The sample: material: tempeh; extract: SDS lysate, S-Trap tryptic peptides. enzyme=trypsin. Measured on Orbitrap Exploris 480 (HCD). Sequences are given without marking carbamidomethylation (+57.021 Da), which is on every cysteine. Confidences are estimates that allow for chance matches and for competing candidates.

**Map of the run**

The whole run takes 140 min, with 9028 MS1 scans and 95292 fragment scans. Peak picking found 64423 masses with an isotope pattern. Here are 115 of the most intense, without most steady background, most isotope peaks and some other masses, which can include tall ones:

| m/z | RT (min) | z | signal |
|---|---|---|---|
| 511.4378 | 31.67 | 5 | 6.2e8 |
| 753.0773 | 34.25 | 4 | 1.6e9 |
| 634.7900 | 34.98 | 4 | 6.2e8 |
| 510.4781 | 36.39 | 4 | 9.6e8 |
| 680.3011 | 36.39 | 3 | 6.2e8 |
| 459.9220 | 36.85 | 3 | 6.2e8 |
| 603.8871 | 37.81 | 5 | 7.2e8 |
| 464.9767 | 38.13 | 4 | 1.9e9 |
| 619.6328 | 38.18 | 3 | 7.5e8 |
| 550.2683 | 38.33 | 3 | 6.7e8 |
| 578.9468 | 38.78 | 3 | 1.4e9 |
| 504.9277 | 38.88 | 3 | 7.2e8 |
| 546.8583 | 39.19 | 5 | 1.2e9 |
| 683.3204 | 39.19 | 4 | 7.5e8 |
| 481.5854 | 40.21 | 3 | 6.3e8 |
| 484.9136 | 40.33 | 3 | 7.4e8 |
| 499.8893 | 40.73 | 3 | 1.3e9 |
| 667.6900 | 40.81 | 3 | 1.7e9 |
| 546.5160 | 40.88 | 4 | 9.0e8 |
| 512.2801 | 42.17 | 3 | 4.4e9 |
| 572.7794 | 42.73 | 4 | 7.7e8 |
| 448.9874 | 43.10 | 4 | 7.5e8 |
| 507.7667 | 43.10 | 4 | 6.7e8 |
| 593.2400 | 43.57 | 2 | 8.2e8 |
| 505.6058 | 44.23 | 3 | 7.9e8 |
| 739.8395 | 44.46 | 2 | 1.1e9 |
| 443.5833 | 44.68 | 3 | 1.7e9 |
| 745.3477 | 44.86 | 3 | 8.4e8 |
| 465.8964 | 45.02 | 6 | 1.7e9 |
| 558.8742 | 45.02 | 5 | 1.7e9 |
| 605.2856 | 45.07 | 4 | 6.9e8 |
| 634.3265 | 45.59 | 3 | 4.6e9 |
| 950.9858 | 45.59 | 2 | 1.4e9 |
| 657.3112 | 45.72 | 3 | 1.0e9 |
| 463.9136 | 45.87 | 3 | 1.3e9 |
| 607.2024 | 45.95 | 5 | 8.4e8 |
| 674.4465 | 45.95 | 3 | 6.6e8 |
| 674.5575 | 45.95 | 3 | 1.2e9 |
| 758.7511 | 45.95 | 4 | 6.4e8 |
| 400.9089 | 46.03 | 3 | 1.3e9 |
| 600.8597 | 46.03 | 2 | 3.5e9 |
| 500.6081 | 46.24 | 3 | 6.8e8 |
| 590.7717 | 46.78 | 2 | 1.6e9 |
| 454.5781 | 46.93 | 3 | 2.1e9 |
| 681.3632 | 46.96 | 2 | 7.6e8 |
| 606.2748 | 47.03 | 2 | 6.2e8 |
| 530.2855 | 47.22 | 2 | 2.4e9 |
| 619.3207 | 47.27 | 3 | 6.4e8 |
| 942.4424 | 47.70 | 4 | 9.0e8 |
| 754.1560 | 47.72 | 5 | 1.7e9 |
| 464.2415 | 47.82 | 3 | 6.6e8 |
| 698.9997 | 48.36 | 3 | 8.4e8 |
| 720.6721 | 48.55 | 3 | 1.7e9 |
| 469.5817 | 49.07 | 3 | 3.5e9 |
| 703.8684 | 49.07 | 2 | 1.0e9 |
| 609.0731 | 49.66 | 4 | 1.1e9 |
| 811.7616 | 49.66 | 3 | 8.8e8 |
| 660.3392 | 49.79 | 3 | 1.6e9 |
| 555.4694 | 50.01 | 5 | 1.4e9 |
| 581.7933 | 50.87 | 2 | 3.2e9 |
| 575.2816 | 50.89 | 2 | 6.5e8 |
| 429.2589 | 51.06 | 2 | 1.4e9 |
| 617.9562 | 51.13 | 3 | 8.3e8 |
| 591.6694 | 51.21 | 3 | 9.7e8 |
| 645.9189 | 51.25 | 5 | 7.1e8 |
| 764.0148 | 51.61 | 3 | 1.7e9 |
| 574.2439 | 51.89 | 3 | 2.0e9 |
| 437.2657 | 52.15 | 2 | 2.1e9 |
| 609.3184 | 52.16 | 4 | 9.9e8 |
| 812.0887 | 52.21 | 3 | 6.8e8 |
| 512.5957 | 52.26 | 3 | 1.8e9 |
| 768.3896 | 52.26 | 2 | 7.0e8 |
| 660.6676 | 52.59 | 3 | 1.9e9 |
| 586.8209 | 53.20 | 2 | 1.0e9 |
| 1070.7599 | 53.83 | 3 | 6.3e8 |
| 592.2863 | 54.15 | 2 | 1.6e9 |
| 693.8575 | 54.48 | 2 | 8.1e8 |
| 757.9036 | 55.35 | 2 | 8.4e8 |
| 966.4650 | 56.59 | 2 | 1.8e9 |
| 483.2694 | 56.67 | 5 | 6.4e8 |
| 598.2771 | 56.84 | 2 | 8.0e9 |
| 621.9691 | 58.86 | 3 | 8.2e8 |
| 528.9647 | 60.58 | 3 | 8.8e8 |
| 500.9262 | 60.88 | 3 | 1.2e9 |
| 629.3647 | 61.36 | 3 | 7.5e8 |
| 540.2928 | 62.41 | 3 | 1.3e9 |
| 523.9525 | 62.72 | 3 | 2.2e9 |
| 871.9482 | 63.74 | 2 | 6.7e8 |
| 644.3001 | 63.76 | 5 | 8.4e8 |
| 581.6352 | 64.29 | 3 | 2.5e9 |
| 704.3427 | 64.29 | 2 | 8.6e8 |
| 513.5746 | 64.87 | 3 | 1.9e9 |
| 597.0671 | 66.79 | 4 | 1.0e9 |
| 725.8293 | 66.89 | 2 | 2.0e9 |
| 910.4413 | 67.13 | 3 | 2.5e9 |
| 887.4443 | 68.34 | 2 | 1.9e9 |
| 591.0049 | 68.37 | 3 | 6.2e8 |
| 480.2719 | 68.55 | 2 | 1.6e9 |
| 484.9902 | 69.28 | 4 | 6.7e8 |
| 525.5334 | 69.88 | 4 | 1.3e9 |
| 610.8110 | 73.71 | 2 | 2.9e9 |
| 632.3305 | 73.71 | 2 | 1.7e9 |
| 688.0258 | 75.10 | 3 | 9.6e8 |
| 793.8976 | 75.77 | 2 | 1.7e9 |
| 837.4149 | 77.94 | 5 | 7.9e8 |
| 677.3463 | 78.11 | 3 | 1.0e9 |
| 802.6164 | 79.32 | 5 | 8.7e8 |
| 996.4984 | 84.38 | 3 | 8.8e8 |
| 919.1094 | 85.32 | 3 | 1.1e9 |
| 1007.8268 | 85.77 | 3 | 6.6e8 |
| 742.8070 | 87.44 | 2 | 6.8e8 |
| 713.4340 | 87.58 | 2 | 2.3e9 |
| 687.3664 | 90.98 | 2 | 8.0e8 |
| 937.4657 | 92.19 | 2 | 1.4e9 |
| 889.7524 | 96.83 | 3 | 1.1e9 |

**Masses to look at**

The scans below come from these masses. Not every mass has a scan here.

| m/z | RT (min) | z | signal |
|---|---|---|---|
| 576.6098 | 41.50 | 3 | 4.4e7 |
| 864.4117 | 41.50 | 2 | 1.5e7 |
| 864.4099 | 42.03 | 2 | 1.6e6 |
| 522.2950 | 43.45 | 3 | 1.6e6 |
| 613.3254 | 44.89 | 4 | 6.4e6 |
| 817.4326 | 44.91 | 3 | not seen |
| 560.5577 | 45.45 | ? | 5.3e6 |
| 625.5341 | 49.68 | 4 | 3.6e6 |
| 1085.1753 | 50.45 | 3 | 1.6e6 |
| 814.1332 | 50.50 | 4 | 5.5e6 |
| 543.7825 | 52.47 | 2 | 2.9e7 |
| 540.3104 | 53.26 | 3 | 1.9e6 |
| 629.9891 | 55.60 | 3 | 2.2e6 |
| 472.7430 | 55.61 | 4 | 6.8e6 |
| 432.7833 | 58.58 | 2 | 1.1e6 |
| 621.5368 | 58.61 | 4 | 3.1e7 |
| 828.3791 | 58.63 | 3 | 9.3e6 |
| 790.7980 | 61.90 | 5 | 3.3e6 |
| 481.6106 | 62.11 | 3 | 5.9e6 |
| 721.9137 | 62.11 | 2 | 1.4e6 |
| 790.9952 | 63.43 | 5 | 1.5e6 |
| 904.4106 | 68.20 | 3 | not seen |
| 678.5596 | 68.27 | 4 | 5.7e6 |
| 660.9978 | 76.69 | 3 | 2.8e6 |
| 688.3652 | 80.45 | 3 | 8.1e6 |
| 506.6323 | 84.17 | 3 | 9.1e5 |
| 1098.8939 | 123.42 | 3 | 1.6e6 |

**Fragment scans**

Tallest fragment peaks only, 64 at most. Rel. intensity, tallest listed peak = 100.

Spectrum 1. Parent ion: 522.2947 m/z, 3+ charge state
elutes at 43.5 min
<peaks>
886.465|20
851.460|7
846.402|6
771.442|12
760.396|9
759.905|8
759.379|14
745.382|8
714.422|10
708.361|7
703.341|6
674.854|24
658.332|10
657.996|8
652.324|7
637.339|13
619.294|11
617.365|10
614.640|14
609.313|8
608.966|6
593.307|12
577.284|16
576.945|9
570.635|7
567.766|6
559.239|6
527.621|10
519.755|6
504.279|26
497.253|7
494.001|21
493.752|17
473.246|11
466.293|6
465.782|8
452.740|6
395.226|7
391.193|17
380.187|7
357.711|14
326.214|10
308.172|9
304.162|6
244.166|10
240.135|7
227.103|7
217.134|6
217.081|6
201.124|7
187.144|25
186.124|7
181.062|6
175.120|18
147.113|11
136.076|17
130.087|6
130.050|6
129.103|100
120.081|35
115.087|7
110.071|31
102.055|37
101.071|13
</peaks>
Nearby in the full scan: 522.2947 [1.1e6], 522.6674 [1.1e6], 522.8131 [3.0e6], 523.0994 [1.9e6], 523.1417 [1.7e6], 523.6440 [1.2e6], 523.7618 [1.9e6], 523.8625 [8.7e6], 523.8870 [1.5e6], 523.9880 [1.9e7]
ID: KKPEPVDGPLLSER
Certainty: 99%
Peak labels: y1 = 175.120; y2 = 304.162; y3 = 391.193; y4 = 504.279; y5 = 617.365; y6 = 714.422; y6++ = 357.711; y7 = 771.442; y8 = 886.465; b2++ = 129.103; b8 = 851.460; E immonium = 102.055

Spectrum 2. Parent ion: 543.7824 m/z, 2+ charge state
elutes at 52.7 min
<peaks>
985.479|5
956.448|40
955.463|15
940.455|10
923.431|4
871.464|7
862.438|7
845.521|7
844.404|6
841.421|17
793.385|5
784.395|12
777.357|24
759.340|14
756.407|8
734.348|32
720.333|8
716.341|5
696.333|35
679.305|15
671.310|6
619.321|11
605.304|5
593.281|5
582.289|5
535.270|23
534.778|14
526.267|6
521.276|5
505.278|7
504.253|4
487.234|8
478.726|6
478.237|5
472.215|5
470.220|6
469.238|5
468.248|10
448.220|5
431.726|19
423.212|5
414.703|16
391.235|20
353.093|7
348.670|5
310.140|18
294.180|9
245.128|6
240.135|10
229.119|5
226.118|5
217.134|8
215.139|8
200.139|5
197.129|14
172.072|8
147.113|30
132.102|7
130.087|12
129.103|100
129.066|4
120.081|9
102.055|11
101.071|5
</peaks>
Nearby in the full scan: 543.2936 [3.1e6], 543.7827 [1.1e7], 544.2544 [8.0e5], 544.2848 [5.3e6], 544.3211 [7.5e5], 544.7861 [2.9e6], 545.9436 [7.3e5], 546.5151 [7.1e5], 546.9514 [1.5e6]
ID: TNDRPSIGNL
Certainty: 80%
Could also be: another sequence or form (20%)
Peak labels: y1 = 132.102; y8 = 871.464; b4 = 487.234; b6 = 671.310; b7 = 784.395; b8 = 841.421; b9 = 955.463; b9++ = 478.237; y2-NH3 = 229.119; a7 = 756.407; precursor-H2O++ = 534.778; precursor-NH3++ = 535.270

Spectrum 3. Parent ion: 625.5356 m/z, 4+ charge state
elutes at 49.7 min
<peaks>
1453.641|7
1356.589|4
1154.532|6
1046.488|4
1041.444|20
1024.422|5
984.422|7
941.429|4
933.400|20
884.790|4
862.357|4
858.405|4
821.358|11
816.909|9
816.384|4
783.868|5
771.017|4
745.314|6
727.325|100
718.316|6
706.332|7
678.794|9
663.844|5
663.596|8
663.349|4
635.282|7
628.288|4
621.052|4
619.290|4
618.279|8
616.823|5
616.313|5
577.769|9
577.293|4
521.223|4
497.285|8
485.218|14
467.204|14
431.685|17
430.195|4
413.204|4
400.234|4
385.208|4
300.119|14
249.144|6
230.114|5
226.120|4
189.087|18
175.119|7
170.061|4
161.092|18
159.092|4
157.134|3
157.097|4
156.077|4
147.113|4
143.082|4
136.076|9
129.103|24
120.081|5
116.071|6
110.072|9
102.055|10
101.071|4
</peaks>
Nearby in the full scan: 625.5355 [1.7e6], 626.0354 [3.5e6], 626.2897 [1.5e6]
ID: TSDAKDPM[Oxidation]AIPSDLGYDENCKR
Certainty: 99%
Peak labels: y1 = 175.119; y4 = 577.293; y5 = 706.332; y6 = 821.358; y7 = 984.422; y8 = 1041.444; y8++ = 521.223; y9 = 1154.532; y9++ = 577.769; y10++ = 635.282; y11 = 1356.589; y11++ = 678.794; y12 = 1453.641; y12++ = 727.325; y12+++ = 485.218; y13++ = 783.868; y16++ = 941.429; y20+++ = 771.017; b2 = 189.087; b6 = 618.279; b8 = 862.357; b8++ = 431.685; b9 = 933.400; b9++ = 467.204; b10 = 1046.488; y8-NH3 = 1024.422; y12-H2O++ = 718.316; a2 = 161.092; internal PSD = 300.119; internal IPSD = 413.204; internal DAKD = 430.195; E immonium = 102.055; Y immonium = 136.076

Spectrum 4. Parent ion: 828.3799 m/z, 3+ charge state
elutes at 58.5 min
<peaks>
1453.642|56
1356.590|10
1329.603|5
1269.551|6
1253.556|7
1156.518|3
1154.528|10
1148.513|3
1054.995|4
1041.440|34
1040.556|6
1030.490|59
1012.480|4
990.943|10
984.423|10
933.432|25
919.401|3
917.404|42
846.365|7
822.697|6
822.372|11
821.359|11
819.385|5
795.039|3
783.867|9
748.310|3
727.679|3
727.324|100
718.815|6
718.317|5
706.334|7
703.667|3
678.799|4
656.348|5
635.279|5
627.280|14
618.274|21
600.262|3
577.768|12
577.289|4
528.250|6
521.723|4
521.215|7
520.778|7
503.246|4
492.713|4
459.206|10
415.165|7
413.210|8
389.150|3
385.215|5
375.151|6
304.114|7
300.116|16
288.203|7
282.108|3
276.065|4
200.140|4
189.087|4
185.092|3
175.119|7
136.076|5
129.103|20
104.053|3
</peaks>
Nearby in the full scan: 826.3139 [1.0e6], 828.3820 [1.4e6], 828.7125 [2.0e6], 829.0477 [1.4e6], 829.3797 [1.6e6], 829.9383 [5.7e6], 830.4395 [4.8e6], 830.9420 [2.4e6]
Against scan 3, the neutral mass is about 16.00 Da lighter. Recurring here: that scan's y9, y9++, y10++, y11, y11++, y12, y12++ and y13++. Moved by the same mass, divided by the ion's charge: that scan's b8 to 846.365, b9 to 917.404, b9++ to 459.206, b10 to 1030.490, y16++ to 933.432.
ID: TSDAKDPMAIPSDLGYDENCKR
Certainty: 99%
Peak labels: y1 = 175.119; y4 = 577.289; y5 = 706.334; y6 = 821.359; y7 = 984.423; y7++ = 492.713; y8 = 1041.440; y9 = 1154.528; y9++ = 577.768; y10 = 1269.551; y10++ = 635.279; y11 = 1356.590; y11++ = 678.799; y12 = 1453.642; y12++ = 727.324; y13++ = 783.867; y14++ = 819.385; y16++ = 933.432; y17++ = 990.943; y18++ = 1054.995; b2 = 189.087; b3 = 304.114; b4 = 375.151; b5 = 503.246; b6 = 618.274; b8 = 846.365; b9 = 917.404; b9++ = 459.206; b10 = 1030.490; b13 = 1329.603; y12-H2O++ = 718.317; y12-NH3++ = 718.815; b6-H2O = 600.262; b10-H2O = 1012.480; precursor-H2O+++ = 822.372; precursor-NH3+++ = 822.697; internal PS = 185.092; internal AK = 200.140; internal DPMA = 415.165; M immonium = 104.053; Y immonium = 136.076

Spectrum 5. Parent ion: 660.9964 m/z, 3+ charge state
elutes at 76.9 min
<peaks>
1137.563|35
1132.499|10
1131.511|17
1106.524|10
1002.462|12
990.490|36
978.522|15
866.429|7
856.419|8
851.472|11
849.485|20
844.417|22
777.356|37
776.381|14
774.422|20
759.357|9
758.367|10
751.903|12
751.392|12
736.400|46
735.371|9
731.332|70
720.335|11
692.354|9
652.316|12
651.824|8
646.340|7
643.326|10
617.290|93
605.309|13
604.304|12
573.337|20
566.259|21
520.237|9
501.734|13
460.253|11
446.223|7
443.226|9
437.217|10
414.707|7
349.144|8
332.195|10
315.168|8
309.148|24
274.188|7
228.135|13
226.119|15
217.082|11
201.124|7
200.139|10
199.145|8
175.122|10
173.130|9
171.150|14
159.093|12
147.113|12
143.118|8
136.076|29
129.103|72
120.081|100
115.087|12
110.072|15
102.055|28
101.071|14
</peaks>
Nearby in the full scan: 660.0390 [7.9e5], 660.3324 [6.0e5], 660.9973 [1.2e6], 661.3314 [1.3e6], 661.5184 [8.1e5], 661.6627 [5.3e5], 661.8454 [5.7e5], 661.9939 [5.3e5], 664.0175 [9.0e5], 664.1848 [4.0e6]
ID: AKGEAFGITDFINPGDSNK
Certainty: 99%
Peak labels: y1 = 147.113; y5 = 520.237; y6 = 617.290; y6++ = 309.148; y7 = 731.332; y8 = 844.417; y10 = 1106.524; b2 = 200.139; b6 = 604.304; b8 = 774.422; b10 = 990.490; b11 = 1137.563; y1-H2O = 129.103; y12-H2O++ = 651.824; y12-NH3++ = 652.316; b3-H2O++ = 120.081; b7-H2O = 643.326; internal TD = 217.082; internal IN = 228.135; internal KGE = 315.168; E immonium = 102.055

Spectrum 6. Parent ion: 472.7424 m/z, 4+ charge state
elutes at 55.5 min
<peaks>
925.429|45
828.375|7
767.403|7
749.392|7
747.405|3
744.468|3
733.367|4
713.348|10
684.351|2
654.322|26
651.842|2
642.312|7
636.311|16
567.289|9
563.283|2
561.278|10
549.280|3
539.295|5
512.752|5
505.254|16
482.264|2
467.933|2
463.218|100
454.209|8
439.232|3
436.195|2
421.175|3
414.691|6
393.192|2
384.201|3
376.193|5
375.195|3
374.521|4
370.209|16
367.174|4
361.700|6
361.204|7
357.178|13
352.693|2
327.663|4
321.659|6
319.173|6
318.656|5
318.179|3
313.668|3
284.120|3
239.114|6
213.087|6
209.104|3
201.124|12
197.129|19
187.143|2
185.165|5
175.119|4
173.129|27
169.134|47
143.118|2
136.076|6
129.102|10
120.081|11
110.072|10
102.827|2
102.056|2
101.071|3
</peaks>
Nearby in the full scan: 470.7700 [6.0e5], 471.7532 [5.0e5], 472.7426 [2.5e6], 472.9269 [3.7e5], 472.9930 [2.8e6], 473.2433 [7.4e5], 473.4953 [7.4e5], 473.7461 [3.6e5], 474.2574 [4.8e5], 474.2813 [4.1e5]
ID: SLTHQSIPVPDAHWSGR
Certainty: 99%
Peak labels: y1 = 175.119; y3 = 319.173; y4 = 505.254; y5 = 642.312; y5++ = 321.659; y6 = 713.348; y6++ = 357.178; y7 = 828.375; y7++ = 414.691; y8 = 925.429; y8++ = 463.218; y9++ = 512.752; y10++ = 561.278; y10+++ = 374.521; y15+++ = 563.283; b2 = 201.124; b4 = 439.232; b5 = 567.289; b6 = 654.322; b6++ = 327.663; b7 = 767.403; b9++ = 482.264; y8-H2O++ = 454.209; b5-H2O = 549.280; b6-H2O = 636.311; b6-H2O++ = 318.656; b7-H2O = 749.392; a2 = 173.129; a5 = 539.295; internal PV-CO = 169.134; internal PV = 197.129; internal AH = 209.104; internal PD = 213.087; internal TH = 239.114; internal THQ = 367.174; Q immonium = 101.071; H immonium = 110.072

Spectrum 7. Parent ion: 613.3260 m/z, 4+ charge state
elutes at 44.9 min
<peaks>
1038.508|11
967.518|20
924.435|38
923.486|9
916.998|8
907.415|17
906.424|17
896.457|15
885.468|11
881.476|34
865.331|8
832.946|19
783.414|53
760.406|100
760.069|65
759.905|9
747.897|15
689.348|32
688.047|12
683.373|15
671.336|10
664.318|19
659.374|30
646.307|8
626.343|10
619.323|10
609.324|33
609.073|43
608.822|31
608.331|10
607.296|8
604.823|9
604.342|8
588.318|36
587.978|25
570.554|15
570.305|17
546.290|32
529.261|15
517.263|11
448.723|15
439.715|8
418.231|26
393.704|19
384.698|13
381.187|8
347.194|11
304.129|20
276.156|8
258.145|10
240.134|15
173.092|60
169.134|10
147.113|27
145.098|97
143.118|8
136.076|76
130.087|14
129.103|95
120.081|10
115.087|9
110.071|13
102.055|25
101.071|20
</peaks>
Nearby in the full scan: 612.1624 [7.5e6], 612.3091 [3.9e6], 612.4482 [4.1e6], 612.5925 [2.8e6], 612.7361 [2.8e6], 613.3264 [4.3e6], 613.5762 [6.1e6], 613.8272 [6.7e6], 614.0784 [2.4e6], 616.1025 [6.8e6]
ID: TASEKTAPVAEKAKDYTLQAAEK
Certainty: 99%
Peak labels: y1 = 147.113; y2 = 276.156; y3 = 347.194; y4 = 418.231; y5 = 546.290; y6 = 659.374; y8 = 923.486; y9 = 1038.508; y11++ = 619.323; y12++ = 683.373; y13++ = 747.897; y14++ = 783.414; y15++ = 832.946; y16++ = 881.476; y17++ = 916.998; y18++ = 967.518; y19+++ = 688.047; y21+++ = 760.069; y21++++ = 570.305; b2 = 173.092; b5 = 517.263; b7 = 689.348; b8++ = 393.704; b9 = 885.468; b17++ = 896.457; y1-H2O = 129.103; y1-NH3 = 130.087; y2-H2O = 258.145; y5-NH3 = 529.261; b7-H2O = 671.336; b8-H2O++ = 384.698; a2 = 145.098; precursor-H2O++++ = 608.822; precursor-NH3++++ = 609.073; Q immonium = 101.071; E immonium = 102.055; Y immonium = 136.076; y21++++ isotope = 570.554; precursor-NH3++++ isotope = 609.324; y21+++ isotope = 760.406

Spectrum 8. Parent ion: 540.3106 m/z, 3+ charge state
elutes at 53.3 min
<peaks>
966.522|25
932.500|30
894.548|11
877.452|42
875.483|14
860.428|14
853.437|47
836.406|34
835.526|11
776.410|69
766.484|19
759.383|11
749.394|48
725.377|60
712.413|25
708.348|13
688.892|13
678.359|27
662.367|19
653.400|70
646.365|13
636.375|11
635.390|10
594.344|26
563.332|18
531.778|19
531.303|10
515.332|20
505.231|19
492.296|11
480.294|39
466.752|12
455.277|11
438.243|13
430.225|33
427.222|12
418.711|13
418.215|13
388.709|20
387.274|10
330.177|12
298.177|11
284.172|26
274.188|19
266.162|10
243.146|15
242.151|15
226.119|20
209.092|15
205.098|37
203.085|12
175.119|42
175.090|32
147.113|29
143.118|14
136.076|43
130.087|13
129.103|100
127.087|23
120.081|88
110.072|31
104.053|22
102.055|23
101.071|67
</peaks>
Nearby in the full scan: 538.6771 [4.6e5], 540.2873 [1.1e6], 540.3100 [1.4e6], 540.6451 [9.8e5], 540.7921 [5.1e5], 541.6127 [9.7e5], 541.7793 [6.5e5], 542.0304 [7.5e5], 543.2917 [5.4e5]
ID: NKSPLLLQMNPVHK
Certainty: 99%
Peak labels: y1 = 147.113; y2 = 284.172; y4 = 480.294; y6 = 725.377; y7 = 853.437; y8 = 966.522; y12++ = 688.892; b2 = 243.146; b3 = 330.177; b6 = 653.400; b7 = 766.484; b8 = 894.548; y1-H2O = 129.103; y1-NH3 = 130.087; y2-H2O = 266.162; y6-NH3 = 708.348; y7-NH3 = 836.406; y7-NH3++ = 418.711; b2-NH3 = 226.119; b6-H2O = 635.390; b6-NH3 = 636.375; internal SPL = 298.177; Q immonium = 101.071; M immonium = 104.053; H immonium = 110.072

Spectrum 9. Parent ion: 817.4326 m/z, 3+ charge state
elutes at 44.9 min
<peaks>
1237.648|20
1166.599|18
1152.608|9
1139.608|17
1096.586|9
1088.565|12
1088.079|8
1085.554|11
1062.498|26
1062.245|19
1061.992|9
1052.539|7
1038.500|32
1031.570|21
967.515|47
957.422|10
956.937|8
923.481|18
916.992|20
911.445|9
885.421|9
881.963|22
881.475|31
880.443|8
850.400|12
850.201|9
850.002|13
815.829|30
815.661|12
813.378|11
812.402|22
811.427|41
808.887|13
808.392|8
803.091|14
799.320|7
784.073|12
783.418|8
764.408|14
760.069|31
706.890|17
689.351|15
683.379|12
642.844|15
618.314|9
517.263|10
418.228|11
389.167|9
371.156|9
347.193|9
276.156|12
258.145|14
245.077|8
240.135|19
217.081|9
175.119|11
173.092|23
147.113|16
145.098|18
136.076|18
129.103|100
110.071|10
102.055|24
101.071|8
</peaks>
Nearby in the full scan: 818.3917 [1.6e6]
The same neutral mass as scan 7, at another charge and at about the same time. Recurring here: that scan's y8, y9, y12++, y14++, y16++, y17++, y18++ and y21+++.
ID: TASEKTAPVAEKAKDYTLQAAEK
Certainty: 99%
Peak labels: y1 = 147.113; y2 = 276.156; y3 = 347.193; y4 = 418.228; y8 = 923.481; y9 = 1038.500; y10 = 1166.599; y11 = 1237.648; y12++ = 683.379; y14++ = 783.418; y16++ = 881.475; y17++ = 916.992; y18++ = 967.515; y19++ = 1031.570; y21++ = 1139.608; y21+++ = 760.069; b2 = 173.092; b4 = 389.167; b5 = 517.263; b6 = 618.314; b7 = 689.351; b11 = 1085.554; b13++ = 642.844; b14++ = 706.890; b15++ = 764.408; b20++ = 1052.539; b21++ = 1088.079; b22++ = 1152.608; y1-H2O = 129.103; y2-H2O = 258.145; b4-H2O = 371.156; a2 = 145.098; precursor-H2O+++ = 811.427; internal SE = 217.081; Q immonium = 101.071; E immonium = 102.055; Y immonium = 136.076

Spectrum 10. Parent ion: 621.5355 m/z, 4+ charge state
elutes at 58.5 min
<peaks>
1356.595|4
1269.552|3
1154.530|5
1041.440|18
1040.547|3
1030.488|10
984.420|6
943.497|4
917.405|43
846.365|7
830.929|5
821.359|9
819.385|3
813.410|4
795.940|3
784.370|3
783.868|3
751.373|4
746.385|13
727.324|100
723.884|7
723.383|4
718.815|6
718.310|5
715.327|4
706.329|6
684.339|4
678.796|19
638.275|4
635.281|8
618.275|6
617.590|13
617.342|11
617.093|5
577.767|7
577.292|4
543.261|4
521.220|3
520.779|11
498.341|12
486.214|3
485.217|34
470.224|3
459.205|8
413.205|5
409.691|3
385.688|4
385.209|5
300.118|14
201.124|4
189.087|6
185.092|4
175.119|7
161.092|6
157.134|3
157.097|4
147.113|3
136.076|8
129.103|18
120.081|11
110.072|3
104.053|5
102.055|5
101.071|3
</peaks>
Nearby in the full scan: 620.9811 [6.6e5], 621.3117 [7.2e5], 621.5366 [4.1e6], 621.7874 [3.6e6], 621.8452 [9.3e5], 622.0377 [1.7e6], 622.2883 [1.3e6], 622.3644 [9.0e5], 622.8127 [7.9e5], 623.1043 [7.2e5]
The same neutral mass as scan 4, at another charge and at about the same time. Recurring here: scan 4's y9++, y10, y10++, y11, y11++, y12++, y13++ and y14++.
ID: TSDAKDPMAIPSDLGYDENCKR
Certainty: 99%
Peak labels: y1 = 175.119; y4 = 577.292; y5 = 706.329; y6 = 821.359; y7 = 984.420; y8 = 1041.440; y8++ = 521.220; y9 = 1154.530; y9++ = 577.767; y10 = 1269.552; y10++ = 635.281; y11 = 1356.595; y11++ = 678.796; y12++ = 727.324; y12+++ = 485.217; y13++ = 783.868; y14++ = 819.385; b2 = 189.087; b6 = 618.275; b7 = 715.327; b8 = 846.365; b9 = 917.405; b9++ = 459.205; b10 = 1030.488; y12-NH3++ = 718.815; a2 = 161.092; internal PS-CO = 157.097; internal PS = 185.092; internal PSD = 300.118; internal IPSD = 413.205; internal PSDLG = 470.224; E immonium = 102.055; M immonium = 104.053; Y immonium = 136.076; y13++ isotope = 784.370

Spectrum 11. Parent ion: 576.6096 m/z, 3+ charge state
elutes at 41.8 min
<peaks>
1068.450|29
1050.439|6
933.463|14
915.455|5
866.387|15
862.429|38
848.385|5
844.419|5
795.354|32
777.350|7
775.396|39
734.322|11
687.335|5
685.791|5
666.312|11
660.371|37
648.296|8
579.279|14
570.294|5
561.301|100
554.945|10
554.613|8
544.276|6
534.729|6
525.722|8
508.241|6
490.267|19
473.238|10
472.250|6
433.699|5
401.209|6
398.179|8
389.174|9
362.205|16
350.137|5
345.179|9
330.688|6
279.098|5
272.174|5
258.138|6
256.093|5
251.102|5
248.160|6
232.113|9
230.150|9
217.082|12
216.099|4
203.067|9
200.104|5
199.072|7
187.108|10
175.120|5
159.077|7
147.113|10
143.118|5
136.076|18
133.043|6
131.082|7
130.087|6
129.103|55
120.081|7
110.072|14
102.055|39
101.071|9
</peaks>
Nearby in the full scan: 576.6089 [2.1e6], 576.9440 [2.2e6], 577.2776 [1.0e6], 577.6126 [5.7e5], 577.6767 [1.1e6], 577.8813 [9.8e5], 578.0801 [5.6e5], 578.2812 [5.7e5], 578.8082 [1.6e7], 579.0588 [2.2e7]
ID: TKDYASEASDVAQNTK
Certainty: 99%
Peak labels: y1 = 147.113; y2 = 248.160; y3 = 362.205; y4 = 490.267; y5 = 561.301; y6 = 660.371; y6++ = 330.688; y7 = 775.396; y8 = 862.429; y9 = 933.463; b2 = 230.150; b3 = 345.179; b4 = 508.241; b5 = 579.279; b6 = 666.312; b7 = 795.354; b7++ = 398.179; b8 = 866.387; b8++ = 433.699; b10 = 1068.450; b10++ = 534.729; y1-H2O = 129.103; y1-NH3 = 130.087; y4-H2O = 472.250; y4-NH3 = 473.238; y5-NH3 = 544.276; y8-H2O = 844.419; y9-H2O = 915.455; b6-H2O = 648.296; b7-H2O = 777.350; b7-H2O++ = 389.174; b8-H2O = 848.385; b10-H2O = 1050.439; b10-H2O++ = 525.722; internal AS-CO = 131.082; internal AS = 159.077; internal SE-H2O = 199.072; internal AQ = 200.104; internal SD = 203.067; internal NT = 216.099; internal SE = 217.082; internal DY-CO = 251.102; internal DY = 279.098; internal DYA = 350.137; Q immonium = 101.071; E immonium = 102.055; Y immonium = 136.076

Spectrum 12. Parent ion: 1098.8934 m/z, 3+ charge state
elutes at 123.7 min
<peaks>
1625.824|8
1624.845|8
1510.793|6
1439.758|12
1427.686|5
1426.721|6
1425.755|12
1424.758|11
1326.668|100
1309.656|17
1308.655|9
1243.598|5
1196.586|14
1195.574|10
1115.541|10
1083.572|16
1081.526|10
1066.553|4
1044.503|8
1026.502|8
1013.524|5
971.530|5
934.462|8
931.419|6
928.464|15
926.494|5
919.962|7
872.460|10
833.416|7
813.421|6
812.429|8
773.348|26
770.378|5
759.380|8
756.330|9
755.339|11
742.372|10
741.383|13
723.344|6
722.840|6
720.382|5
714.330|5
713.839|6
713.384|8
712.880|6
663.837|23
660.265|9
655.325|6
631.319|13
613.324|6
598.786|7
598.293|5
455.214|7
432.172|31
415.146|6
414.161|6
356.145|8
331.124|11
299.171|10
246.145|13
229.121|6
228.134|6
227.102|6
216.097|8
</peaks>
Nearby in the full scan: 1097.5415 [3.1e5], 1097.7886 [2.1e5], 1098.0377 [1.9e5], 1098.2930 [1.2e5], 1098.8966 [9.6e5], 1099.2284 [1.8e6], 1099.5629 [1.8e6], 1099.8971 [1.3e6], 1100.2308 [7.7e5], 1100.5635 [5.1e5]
ID: TNDTPMIGTLAGANSLLNALPEEVIQHTFNL
Certainty: 99%
Peak labels: y2 = 246.145; y5 = 631.319; y6 = 759.380; y7 = 872.460; y8 = 971.530; y11 = 1326.668; y11++ = 663.837; y12 = 1439.758; y12++ = 720.382; y13 = 1510.793; y14 = 1624.845; b2 = 216.097; b3 = 331.124; b4 = 432.172; b6 = 660.265; b7 = 773.348; b9 = 931.419; b10 = 1044.503; b11 = 1115.541; b13 = 1243.598; y2-H2O = 228.134; y2-NH3 = 229.121; y11-H2O = 1308.655; y11-NH3++ = 655.325; b4-H2O = 414.161; b4-NH3 = 415.146; b7-H2O = 755.339; b7-NH3 = 756.330; internal PE = 227.102; internal LNA = 299.171; internal PEE = 356.145; internal PEEV = 455.214

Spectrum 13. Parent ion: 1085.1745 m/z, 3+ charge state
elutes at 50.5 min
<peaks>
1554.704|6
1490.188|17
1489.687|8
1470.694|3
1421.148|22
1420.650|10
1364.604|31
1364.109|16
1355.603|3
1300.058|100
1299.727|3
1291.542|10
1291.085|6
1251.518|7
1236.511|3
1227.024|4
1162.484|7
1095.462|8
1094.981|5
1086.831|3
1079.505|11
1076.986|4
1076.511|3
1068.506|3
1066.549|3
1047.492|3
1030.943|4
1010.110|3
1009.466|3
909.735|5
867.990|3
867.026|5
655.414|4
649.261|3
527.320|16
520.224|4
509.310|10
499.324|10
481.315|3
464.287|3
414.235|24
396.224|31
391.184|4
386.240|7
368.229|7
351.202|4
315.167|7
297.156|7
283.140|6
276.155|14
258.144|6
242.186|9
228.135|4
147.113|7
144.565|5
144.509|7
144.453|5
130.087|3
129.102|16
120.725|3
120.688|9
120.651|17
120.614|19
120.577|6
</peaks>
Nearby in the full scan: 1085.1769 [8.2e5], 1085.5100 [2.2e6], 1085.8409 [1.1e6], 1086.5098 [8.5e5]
ID: GGLSVIKPPTDEQQQRPQEEEEEEEDEK
Certainty: 90%
Peak labels: y1 = 147.113; y2 = 276.155; y3 = 391.184; y4 = 520.224; y5 = 649.261; y20++ = 1251.518; y21++ = 1300.058; y22++ = 1364.109; y23++ = 1420.650; y25+++ = 1009.466; b3 = 228.135; b4 = 315.167; b5 = 414.235; b6 = 527.320; b7 = 655.414; b26++ = 1489.687; y1-H2O = 129.102; y1-NH3 = 130.087; y2-H2O = 258.144; y21-NH3++ = 1291.542; y22-NH3++ = 1355.603; b4-H2O = 297.156; b5-H2O = 396.224; b6-H2O = 509.310; b8-NH3++ = 368.229; a5 = 386.240; a6 = 499.324; precursor-NH3+++ = 1079.505; internal IK = 242.186; y22++ isotope = 1364.604; y23++ isotope = 1421.148; b26++ isotope = 1490.188

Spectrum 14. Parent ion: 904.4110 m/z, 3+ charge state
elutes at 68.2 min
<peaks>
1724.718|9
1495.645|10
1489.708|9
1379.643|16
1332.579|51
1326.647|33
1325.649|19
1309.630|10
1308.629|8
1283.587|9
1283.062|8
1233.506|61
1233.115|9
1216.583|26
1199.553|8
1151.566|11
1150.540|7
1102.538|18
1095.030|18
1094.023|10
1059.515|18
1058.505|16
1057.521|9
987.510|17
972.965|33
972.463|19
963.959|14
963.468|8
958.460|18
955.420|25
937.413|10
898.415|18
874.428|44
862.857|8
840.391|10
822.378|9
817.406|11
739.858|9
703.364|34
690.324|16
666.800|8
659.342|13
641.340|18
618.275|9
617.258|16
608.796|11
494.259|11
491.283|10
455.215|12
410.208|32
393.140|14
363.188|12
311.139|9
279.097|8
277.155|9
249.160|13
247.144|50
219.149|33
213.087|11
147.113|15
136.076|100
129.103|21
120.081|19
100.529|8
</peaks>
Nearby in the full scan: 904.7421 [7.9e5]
ID: EYDRIYDYDVYNDLGNPDKSEK
Certainty: 99%
Peak labels: y1 = 147.113; y3 = 363.188; y4 = 491.283; y6 = 703.364; y7 = 817.406; y8 = 874.428; y9 = 987.510; y9++ = 494.259; y10 = 1102.538; y11 = 1216.583; y11++ = 608.796; y12 = 1379.643; y12++ = 690.324; y13++ = 739.858; b6 = 840.391; b7 = 955.420; b9 = 1233.506; b9++ = 617.258; b10 = 1332.579; b11 = 1495.645; b13 = 1724.718; b13++ = 862.857; b21++ = 1283.062; y1-H2O = 129.103; y11-NH3 = 1199.553; b6-H2O = 822.378; b7-H2O = 937.413; precursor-H2O+++ = 898.415; internal PD = 213.087; internal IY-CO = 249.160; internal IY = 277.155; internal YD = 279.097; internal YND = 393.140; Y immonium = 136.076

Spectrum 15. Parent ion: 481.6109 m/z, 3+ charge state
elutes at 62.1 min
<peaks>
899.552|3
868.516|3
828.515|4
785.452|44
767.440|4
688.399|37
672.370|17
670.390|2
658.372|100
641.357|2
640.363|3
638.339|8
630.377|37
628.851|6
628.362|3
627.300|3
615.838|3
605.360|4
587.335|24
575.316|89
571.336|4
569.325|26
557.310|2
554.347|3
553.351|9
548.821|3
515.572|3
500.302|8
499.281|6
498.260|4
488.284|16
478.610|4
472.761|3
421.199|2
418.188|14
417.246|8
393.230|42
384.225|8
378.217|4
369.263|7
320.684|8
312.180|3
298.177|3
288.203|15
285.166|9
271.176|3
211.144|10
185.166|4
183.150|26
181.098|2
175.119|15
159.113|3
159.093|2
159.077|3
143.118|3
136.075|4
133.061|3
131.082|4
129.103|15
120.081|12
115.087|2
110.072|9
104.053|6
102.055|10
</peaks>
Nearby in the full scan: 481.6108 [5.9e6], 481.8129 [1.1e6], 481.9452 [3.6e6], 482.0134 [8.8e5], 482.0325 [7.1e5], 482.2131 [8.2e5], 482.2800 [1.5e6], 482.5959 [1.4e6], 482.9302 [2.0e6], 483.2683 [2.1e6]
ID: RVLMSAPLSAELR
Certainty: 99%
Peak labels: y1 = 175.119; y2 = 288.203; y3 = 417.246; y4 = 488.284; y5 = 575.316; y6 = 688.399; y7 = 785.452; y7++ = 393.230; b3 = 369.263; b4 = 500.302; b5 = 587.335; b6 = 658.372; b7++ = 378.217; b8 = 868.516; y2-NH3 = 271.176; y5-H2O = 557.310; y6-H2O = 670.390; y7-H2O = 767.440; y7-H2O++ = 384.225; b2-NH3++ = 120.081; b5-H2O = 569.325; b5-H2O++ = 285.166; b6-H2O = 640.363; b6-H2O++ = 320.684; a6 = 630.377; internal SA-CO = 131.082; internal SA = 159.077; internal PL-CO = 183.150; internal PL = 211.144; internal PLS = 298.177; internal PLSAE = 498.260; E immonium = 102.055; M immonium = 104.053

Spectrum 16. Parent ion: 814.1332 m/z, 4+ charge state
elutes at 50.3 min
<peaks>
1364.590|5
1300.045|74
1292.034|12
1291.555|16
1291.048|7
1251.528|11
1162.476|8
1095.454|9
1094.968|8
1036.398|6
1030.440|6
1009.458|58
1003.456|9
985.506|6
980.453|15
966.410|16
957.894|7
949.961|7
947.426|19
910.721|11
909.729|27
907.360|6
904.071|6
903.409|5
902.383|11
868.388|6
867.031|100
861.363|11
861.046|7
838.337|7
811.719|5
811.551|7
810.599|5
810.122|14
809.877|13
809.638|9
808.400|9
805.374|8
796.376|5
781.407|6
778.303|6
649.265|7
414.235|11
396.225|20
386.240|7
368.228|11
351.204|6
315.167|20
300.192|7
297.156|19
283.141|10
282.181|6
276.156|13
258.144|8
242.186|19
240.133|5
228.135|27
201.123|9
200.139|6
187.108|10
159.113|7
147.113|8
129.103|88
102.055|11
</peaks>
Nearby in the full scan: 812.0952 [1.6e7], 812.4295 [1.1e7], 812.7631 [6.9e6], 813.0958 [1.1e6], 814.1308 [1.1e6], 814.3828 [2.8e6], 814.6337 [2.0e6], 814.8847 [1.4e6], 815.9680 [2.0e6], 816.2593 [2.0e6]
The same neutral mass as scan 13, in a different charge state and at about the same time. Shared peaks include scan 13's b4, b5, y1, y2, y5, y20++, y21++ and y25+++.
ID: GGLSVIKPPTDEQQQRPQEEEEEEEDEK
Certainty: 99%
Peak labels: y1 = 147.113; y2 = 276.156; y5 = 649.265; y6 = 778.303; y7 = 907.360; y8 = 1036.398; y13++ = 838.337; y14++ = 902.383; y15++ = 966.410; y16++ = 1030.440; y17++ = 1094.968; y20++ = 1251.528; y21++ = 1300.045; y21+++ = 867.031; y22+++ = 909.729; y23+++ = 947.426; y24+++ = 980.453; y25+++ = 1009.458; b3 = 228.135; b4 = 315.167; b5 = 414.235; y1-H2O = 129.103; y2-H2O = 258.144; y15-NH3++ = 957.894; y21-H2O++ = 1291.048; y21-NH3++ = 1291.555; b4-H2O = 297.156; b5-H2O = 396.225; b8-NH3++ = 368.228; b15-NH3++ = 781.407; a3 = 200.139; a5 = 386.240; precursor-H2O++++ = 809.638; precursor-NH3++++ = 809.877; internal SV-CO = 159.113; internal SV = 187.108; internal LS = 201.123; internal IK = 242.186; internal LSV-H2O = 282.181; internal LSV = 300.192; E immonium = 102.055; precursor-NH3++++ isotope = 810.122

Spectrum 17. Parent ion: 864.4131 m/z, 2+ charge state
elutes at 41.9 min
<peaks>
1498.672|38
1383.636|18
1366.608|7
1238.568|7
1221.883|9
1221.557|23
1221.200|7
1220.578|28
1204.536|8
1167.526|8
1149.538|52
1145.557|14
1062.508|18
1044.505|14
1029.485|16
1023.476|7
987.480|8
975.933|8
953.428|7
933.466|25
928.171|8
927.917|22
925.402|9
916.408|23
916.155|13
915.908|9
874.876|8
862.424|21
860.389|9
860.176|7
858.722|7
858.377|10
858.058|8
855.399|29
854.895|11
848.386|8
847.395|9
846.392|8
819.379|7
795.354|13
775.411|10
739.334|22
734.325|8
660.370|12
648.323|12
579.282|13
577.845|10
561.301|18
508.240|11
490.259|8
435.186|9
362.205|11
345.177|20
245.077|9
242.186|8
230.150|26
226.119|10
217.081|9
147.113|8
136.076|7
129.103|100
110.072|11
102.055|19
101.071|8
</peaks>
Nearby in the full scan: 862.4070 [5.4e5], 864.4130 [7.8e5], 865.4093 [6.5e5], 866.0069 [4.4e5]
Same neutral mass as scan 11, at another charge and at about the same time. Recurring here: scan 11's b7, y1, y3, y4, y5, y6, y8 and y9.
ID: TKDYASEASDVAQNTK
Certainty: 99%
Peak labels: y1 = 147.113; y3 = 362.205; y4 = 490.259; y5 = 561.301; y6 = 660.370; y8 = 862.424; y9 = 933.466; y10 = 1062.508; y11 = 1149.538; y12 = 1220.578; y13 = 1383.636; y14 = 1498.672; b2 = 230.150; b3 = 345.177; b4 = 508.240; b5 = 579.282; b7 = 795.354; b9 = 953.428; b11 = 1167.526; b12 = 1238.568; b13 = 1366.608; y1-H2O = 129.103; y10-H2O = 1044.505; b8-H2O = 848.386; precursor-H2O++ = 855.399; internal SE = 217.081; Q immonium = 101.071; E immonium = 102.055; Y immonium = 136.076

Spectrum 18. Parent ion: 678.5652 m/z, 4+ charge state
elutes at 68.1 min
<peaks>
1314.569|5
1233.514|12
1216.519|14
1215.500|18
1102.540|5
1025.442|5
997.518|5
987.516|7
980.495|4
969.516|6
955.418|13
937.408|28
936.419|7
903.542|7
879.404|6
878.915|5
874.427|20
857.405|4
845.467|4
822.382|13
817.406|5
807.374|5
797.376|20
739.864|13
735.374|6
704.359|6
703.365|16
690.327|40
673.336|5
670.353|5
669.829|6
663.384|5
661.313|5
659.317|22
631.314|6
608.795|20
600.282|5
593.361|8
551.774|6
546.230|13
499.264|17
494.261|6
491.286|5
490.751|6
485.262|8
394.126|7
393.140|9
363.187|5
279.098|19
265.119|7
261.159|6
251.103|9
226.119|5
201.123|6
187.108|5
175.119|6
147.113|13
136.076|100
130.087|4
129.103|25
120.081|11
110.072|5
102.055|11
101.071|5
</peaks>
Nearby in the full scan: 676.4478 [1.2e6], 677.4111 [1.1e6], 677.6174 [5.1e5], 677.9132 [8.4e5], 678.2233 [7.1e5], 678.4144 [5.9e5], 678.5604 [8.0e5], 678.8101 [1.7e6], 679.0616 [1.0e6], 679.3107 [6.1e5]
Same neutral mass as scan 14, in a different charge state and at about the same time. Shared peaks include that scan's y7, y8, y9, y9++, y10, y11++, y12++ and y13++.
ID: EYDRIYDYDVYNDLGNPDKSEK
Certainty: 90%
Peak labels: y1 = 147.113; y3 = 363.187; y4 = 491.286; y6 = 703.365; y7 = 817.406; y8 = 874.427; y9 = 987.516; y9++ = 494.261; y10 = 1102.540; y10++ = 551.774; y11++ = 608.795; y12++ = 690.327; y13++ = 739.864; y14++ = 797.376; y15++ = 878.915; y16++ = 936.419; b7 = 955.418; b9 = 1233.514; y1-H2O = 129.103; y1-NH3 = 130.087; y8-NH3 = 857.405; y11-NH3++ = 600.282; b4-H2O = 546.230; b5-H2O = 659.317; b6-H2O = 822.382; b7-H2O = 937.408; b9-H2O = 1215.500; b10-H2O = 1314.569; a1 = 102.055; a2 = 265.119; internal YD-CO = 251.103; internal YD = 279.098; internal YND = 393.140; internal DYD = 394.126; Y immonium = 136.076

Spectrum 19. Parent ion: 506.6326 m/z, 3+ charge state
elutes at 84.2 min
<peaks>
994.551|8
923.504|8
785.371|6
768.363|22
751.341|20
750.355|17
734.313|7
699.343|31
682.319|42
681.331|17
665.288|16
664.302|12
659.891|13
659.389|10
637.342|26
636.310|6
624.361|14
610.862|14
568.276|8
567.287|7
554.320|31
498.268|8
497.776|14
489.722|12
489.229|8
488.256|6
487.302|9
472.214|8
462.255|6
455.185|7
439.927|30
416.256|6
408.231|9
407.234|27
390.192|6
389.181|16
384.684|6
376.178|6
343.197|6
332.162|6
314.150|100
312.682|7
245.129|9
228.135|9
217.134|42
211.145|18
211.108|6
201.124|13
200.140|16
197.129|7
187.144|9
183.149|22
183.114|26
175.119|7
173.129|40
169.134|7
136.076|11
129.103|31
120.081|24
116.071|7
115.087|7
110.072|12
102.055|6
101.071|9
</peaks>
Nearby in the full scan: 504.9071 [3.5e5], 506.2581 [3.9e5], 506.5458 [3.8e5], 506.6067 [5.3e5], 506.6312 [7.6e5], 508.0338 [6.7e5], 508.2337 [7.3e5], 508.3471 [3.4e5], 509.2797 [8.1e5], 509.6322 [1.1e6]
ID: TVPLLADAIHAAVAR
Certainty: 99%
Peak labels: y1 = 175.119; y4 = 416.256; y5 = 487.302; y6 = 624.361; y6++ = 312.682; y9 = 923.504; y9++ = 462.255; y10 = 994.551; y10++ = 497.776; y11++ = 554.320; y12++ = 610.862; y13++ = 659.389; y13+++ = 439.927; b2 = 201.124; b2-H2O = 183.114; a2 = 173.129; H immonium = 110.072; y13++ isotope = 659.891

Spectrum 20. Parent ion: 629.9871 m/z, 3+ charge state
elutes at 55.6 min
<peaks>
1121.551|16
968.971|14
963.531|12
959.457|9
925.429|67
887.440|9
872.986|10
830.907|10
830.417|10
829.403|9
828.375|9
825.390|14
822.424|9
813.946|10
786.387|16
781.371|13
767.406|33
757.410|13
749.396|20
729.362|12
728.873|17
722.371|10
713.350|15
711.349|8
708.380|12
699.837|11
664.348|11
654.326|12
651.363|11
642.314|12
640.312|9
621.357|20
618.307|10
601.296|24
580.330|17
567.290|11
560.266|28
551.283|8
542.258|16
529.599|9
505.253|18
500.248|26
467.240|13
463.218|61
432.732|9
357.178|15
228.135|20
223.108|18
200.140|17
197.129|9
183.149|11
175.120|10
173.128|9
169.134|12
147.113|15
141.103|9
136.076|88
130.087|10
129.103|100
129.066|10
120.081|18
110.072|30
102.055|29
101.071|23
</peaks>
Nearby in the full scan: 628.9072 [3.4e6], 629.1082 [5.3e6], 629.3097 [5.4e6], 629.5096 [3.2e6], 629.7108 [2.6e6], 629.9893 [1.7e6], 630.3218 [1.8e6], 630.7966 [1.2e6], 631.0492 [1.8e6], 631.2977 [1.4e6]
Same neutral mass as scan 6, at another charge and at about the same time. Shared peaks include scan 6's y1, y4, y5, y6, y6++, y7, y8 and y8++.
ID: SLTHQSIPVPDAHWSGR
Certainty: 99%
Peak labels: y1 = 175.120; y4 = 505.253; y5 = 642.314; y6 = 713.350; y6++ = 357.178; y7 = 828.375; y8 = 925.429; y8++ = 463.218; y10 = 1121.551; y14+++ = 529.599; b5 = 567.290; b6 = 654.326; b7 = 767.406; b8++ = 432.732; b9 = 963.531; b7-H2O = 749.396; a2 = 173.128; Q immonium = 101.071; H immonium = 110.072
Likely also present: RFYLAGNQEQEFLKYQQEQGGHQSQK [z=5] - y1 = 147.113; b3 = 467.240; b5 = 651.363; b6 = 708.380; b7 = 822.424

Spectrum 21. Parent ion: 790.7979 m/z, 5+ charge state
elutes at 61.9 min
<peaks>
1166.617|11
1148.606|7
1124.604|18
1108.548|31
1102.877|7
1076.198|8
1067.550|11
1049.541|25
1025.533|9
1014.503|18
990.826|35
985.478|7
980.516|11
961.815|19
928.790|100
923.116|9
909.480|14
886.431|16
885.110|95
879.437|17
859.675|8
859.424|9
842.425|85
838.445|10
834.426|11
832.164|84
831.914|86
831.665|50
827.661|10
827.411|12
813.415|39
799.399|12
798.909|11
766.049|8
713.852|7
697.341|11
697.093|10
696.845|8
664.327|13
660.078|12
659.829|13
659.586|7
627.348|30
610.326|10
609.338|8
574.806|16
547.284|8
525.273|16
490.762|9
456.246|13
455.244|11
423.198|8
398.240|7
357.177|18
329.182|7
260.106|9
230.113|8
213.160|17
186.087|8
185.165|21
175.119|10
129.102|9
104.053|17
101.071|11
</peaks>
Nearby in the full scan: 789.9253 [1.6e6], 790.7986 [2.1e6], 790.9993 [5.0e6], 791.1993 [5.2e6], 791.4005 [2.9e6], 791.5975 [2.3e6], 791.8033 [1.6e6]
ID: VLGQTQPGGAASVMQSAATRNEQAGLVGHRDVTDVTGDR
Certainty: 99%
Peak labels: y1 = 175.119; y5 = 547.284; y12++ = 664.327; y13++ = 713.852; y15++ = 798.909; y16++ = 834.426; y21+++ = 766.049; y23+++ = 813.415; y24+++ = 842.425; y25+++ = 885.110; y26+++ = 928.790; y27+++ = 961.815; y28+++ = 990.826; y29+++ = 1014.503; y32+++ = 1076.198; y33+++ = 1108.548; b2 = 213.160; b4 = 398.240; b6 = 627.348; b9 = 838.445; b10 = 909.480; b11 = 980.516; b12 = 1067.550; b13 = 1166.617; y8-NH3++ = 423.198; b6-H2O = 609.338; b6-NH3 = 610.326; b12-H2O = 1049.541; b13-H2O = 1148.606; a2 = 185.165; internal GQ = 186.087; internal QT = 230.113; internal MQ = 260.106; internal AASV = 329.182; Q immonium = 101.071; M immonium = 104.053

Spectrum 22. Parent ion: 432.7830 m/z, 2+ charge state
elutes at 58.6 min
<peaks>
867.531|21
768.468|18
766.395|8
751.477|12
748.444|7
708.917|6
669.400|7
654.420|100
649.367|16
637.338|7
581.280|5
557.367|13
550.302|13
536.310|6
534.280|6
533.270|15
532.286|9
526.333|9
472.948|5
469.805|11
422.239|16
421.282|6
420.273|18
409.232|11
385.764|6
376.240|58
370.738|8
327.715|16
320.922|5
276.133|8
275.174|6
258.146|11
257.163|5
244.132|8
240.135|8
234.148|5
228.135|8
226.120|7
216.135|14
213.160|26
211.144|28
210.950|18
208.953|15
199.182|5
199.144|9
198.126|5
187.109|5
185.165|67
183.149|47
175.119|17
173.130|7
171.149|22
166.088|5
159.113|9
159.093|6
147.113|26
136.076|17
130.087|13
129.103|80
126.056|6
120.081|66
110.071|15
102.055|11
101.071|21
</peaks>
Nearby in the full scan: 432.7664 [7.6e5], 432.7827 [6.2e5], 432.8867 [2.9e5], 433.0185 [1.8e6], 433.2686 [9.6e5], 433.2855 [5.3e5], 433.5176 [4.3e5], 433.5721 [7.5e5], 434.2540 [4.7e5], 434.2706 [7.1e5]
ID: LPPPLLSK
Certainty: 80%
Could also be: IPPSPLIK (20%)
Peak labels (first sequence): y1 = 147.113; y2 = 234.148; y5 = 557.367; y6 = 654.420; y6++ = 327.715; y7 = 751.477; y7++ = 376.240; b2 = 211.144; y1-H2O = 129.103; y1-NH3 = 130.087; y2-H2O = 216.135; a2 = 183.149; internal PPLL = 421.282

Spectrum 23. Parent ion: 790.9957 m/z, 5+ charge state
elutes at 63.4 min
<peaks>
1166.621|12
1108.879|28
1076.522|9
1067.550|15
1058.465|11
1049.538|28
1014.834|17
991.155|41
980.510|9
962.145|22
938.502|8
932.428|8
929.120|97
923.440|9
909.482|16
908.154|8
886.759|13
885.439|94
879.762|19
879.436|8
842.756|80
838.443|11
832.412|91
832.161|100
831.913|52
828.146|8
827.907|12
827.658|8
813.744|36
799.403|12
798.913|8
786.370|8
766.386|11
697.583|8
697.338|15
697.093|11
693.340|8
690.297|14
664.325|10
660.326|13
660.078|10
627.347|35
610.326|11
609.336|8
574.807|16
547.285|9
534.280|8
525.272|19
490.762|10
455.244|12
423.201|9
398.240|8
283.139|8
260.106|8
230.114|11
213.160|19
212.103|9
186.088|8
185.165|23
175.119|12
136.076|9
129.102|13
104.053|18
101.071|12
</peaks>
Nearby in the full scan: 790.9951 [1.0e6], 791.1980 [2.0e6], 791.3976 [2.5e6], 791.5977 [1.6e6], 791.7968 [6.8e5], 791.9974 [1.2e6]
ID: VLGQTQPGGAASVMQSAATRN[Deamidated]EQAGLVGHRDVTDVTGDR
Certainty: 35%
Could also be: VLGQTQPGGAASVMQSAATRNEQAGLVGHRDVTDVTGDR selected as M+1 (20%); VLGQTQPGGAASVMQ[Deamidated]SAATRNEQAGLVGHRDVTDVTGDR (10%); VLGQTQPGGAASVMQSAATRNEQ[Deamidated]AGLVGHRDVTDVTGDR (10%); another sequence or form (25%)
Peak labels (first sequence): y1 = 175.119; y5 = 547.285; y12++ = 664.325; y15++ = 798.913; y21+++ = 766.386; y23+++ = 813.744; y24+++ = 842.756; y25+++ = 885.439; y26+++ = 929.120; y27+++ = 962.145; y28+++ = 991.155; y29+++ = 1014.834; y32+++ = 1076.522; y33+++ = 1108.879; b2 = 213.160; b4 = 398.240; b6 = 627.347; b9 = 838.443; b10 = 909.482; b11 = 980.510; b12 = 1067.550; b13 = 1166.621; y8-NH3++ = 423.201; b6-H2O = 609.336; b6-NH3 = 610.326; b12-H2O = 1049.538; a2 = 185.165; internal GQ = 186.088; internal PGG = 212.103; internal QT = 230.114; internal MQ = 260.106; internal QPG = 283.139; Q immonium = 101.071; M immonium = 104.053

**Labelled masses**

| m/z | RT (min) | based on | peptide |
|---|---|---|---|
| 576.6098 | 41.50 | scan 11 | TKDYASEASDVAQNTK |
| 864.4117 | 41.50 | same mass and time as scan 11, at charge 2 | TKDYASEASDVAQNTK |
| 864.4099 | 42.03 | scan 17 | TKDYASEASDVAQNTK |
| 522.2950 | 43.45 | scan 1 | KKPEPVDGPLLSER |
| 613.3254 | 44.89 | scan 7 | TASEKTAPVAEKAKDYTLQAAEK |
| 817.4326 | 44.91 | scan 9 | TASEKTAPVAEKAKDYTLQAAEK |
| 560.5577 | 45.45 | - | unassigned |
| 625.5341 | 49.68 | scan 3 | TSDAKDPM[Oxidation]AIPSDLGYDENCKR |
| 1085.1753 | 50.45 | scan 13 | GGLSVIKPPTDEQQQRPQEEEEEEEDEK |
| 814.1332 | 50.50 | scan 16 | GGLSVIKPPTDEQQQRPQEEEEEEEDEK |
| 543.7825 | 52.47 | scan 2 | TNDRPSIGNL (uncertain) |
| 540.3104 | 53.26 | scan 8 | NKSPLLLQMNPVHK |
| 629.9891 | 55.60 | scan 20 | SLTHQSIPVPDAHWSGR |
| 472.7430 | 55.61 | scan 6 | SLTHQSIPVPDAHWSGR |
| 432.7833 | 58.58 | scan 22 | LPPPLLSK (uncertain) |
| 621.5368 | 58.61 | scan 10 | TSDAKDPMAIPSDLGYDENCKR |
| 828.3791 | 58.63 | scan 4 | TSDAKDPMAIPSDLGYDENCKR |
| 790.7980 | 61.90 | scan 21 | VLGQTQPGGAASVMQSAATRNEQAGLVGHRDVTDVTGDR |
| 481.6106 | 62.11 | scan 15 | RVLMSAPLSAELR |
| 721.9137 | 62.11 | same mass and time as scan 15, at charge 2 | RVLMSAPLSAELR |
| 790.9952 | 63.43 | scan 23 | VLGQTQPGGAASVMQSAATRN[Deamidated]EQAGLVGHRDVTDVTGDR (only a guess) |
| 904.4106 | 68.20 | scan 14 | EYDRIYDYDVYNDLGNPDKSEK |
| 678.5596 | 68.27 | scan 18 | EYDRIYDYDVYNDLGNPDKSEK |
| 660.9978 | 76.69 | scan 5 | AKGEAFGITDFINPGDSNK |
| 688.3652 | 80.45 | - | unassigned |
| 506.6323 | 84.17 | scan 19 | TVPLLADAIHAAVAR |
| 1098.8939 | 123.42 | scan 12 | TNDTPMIGTLAGANSLLNALPEEVIQHTFNL |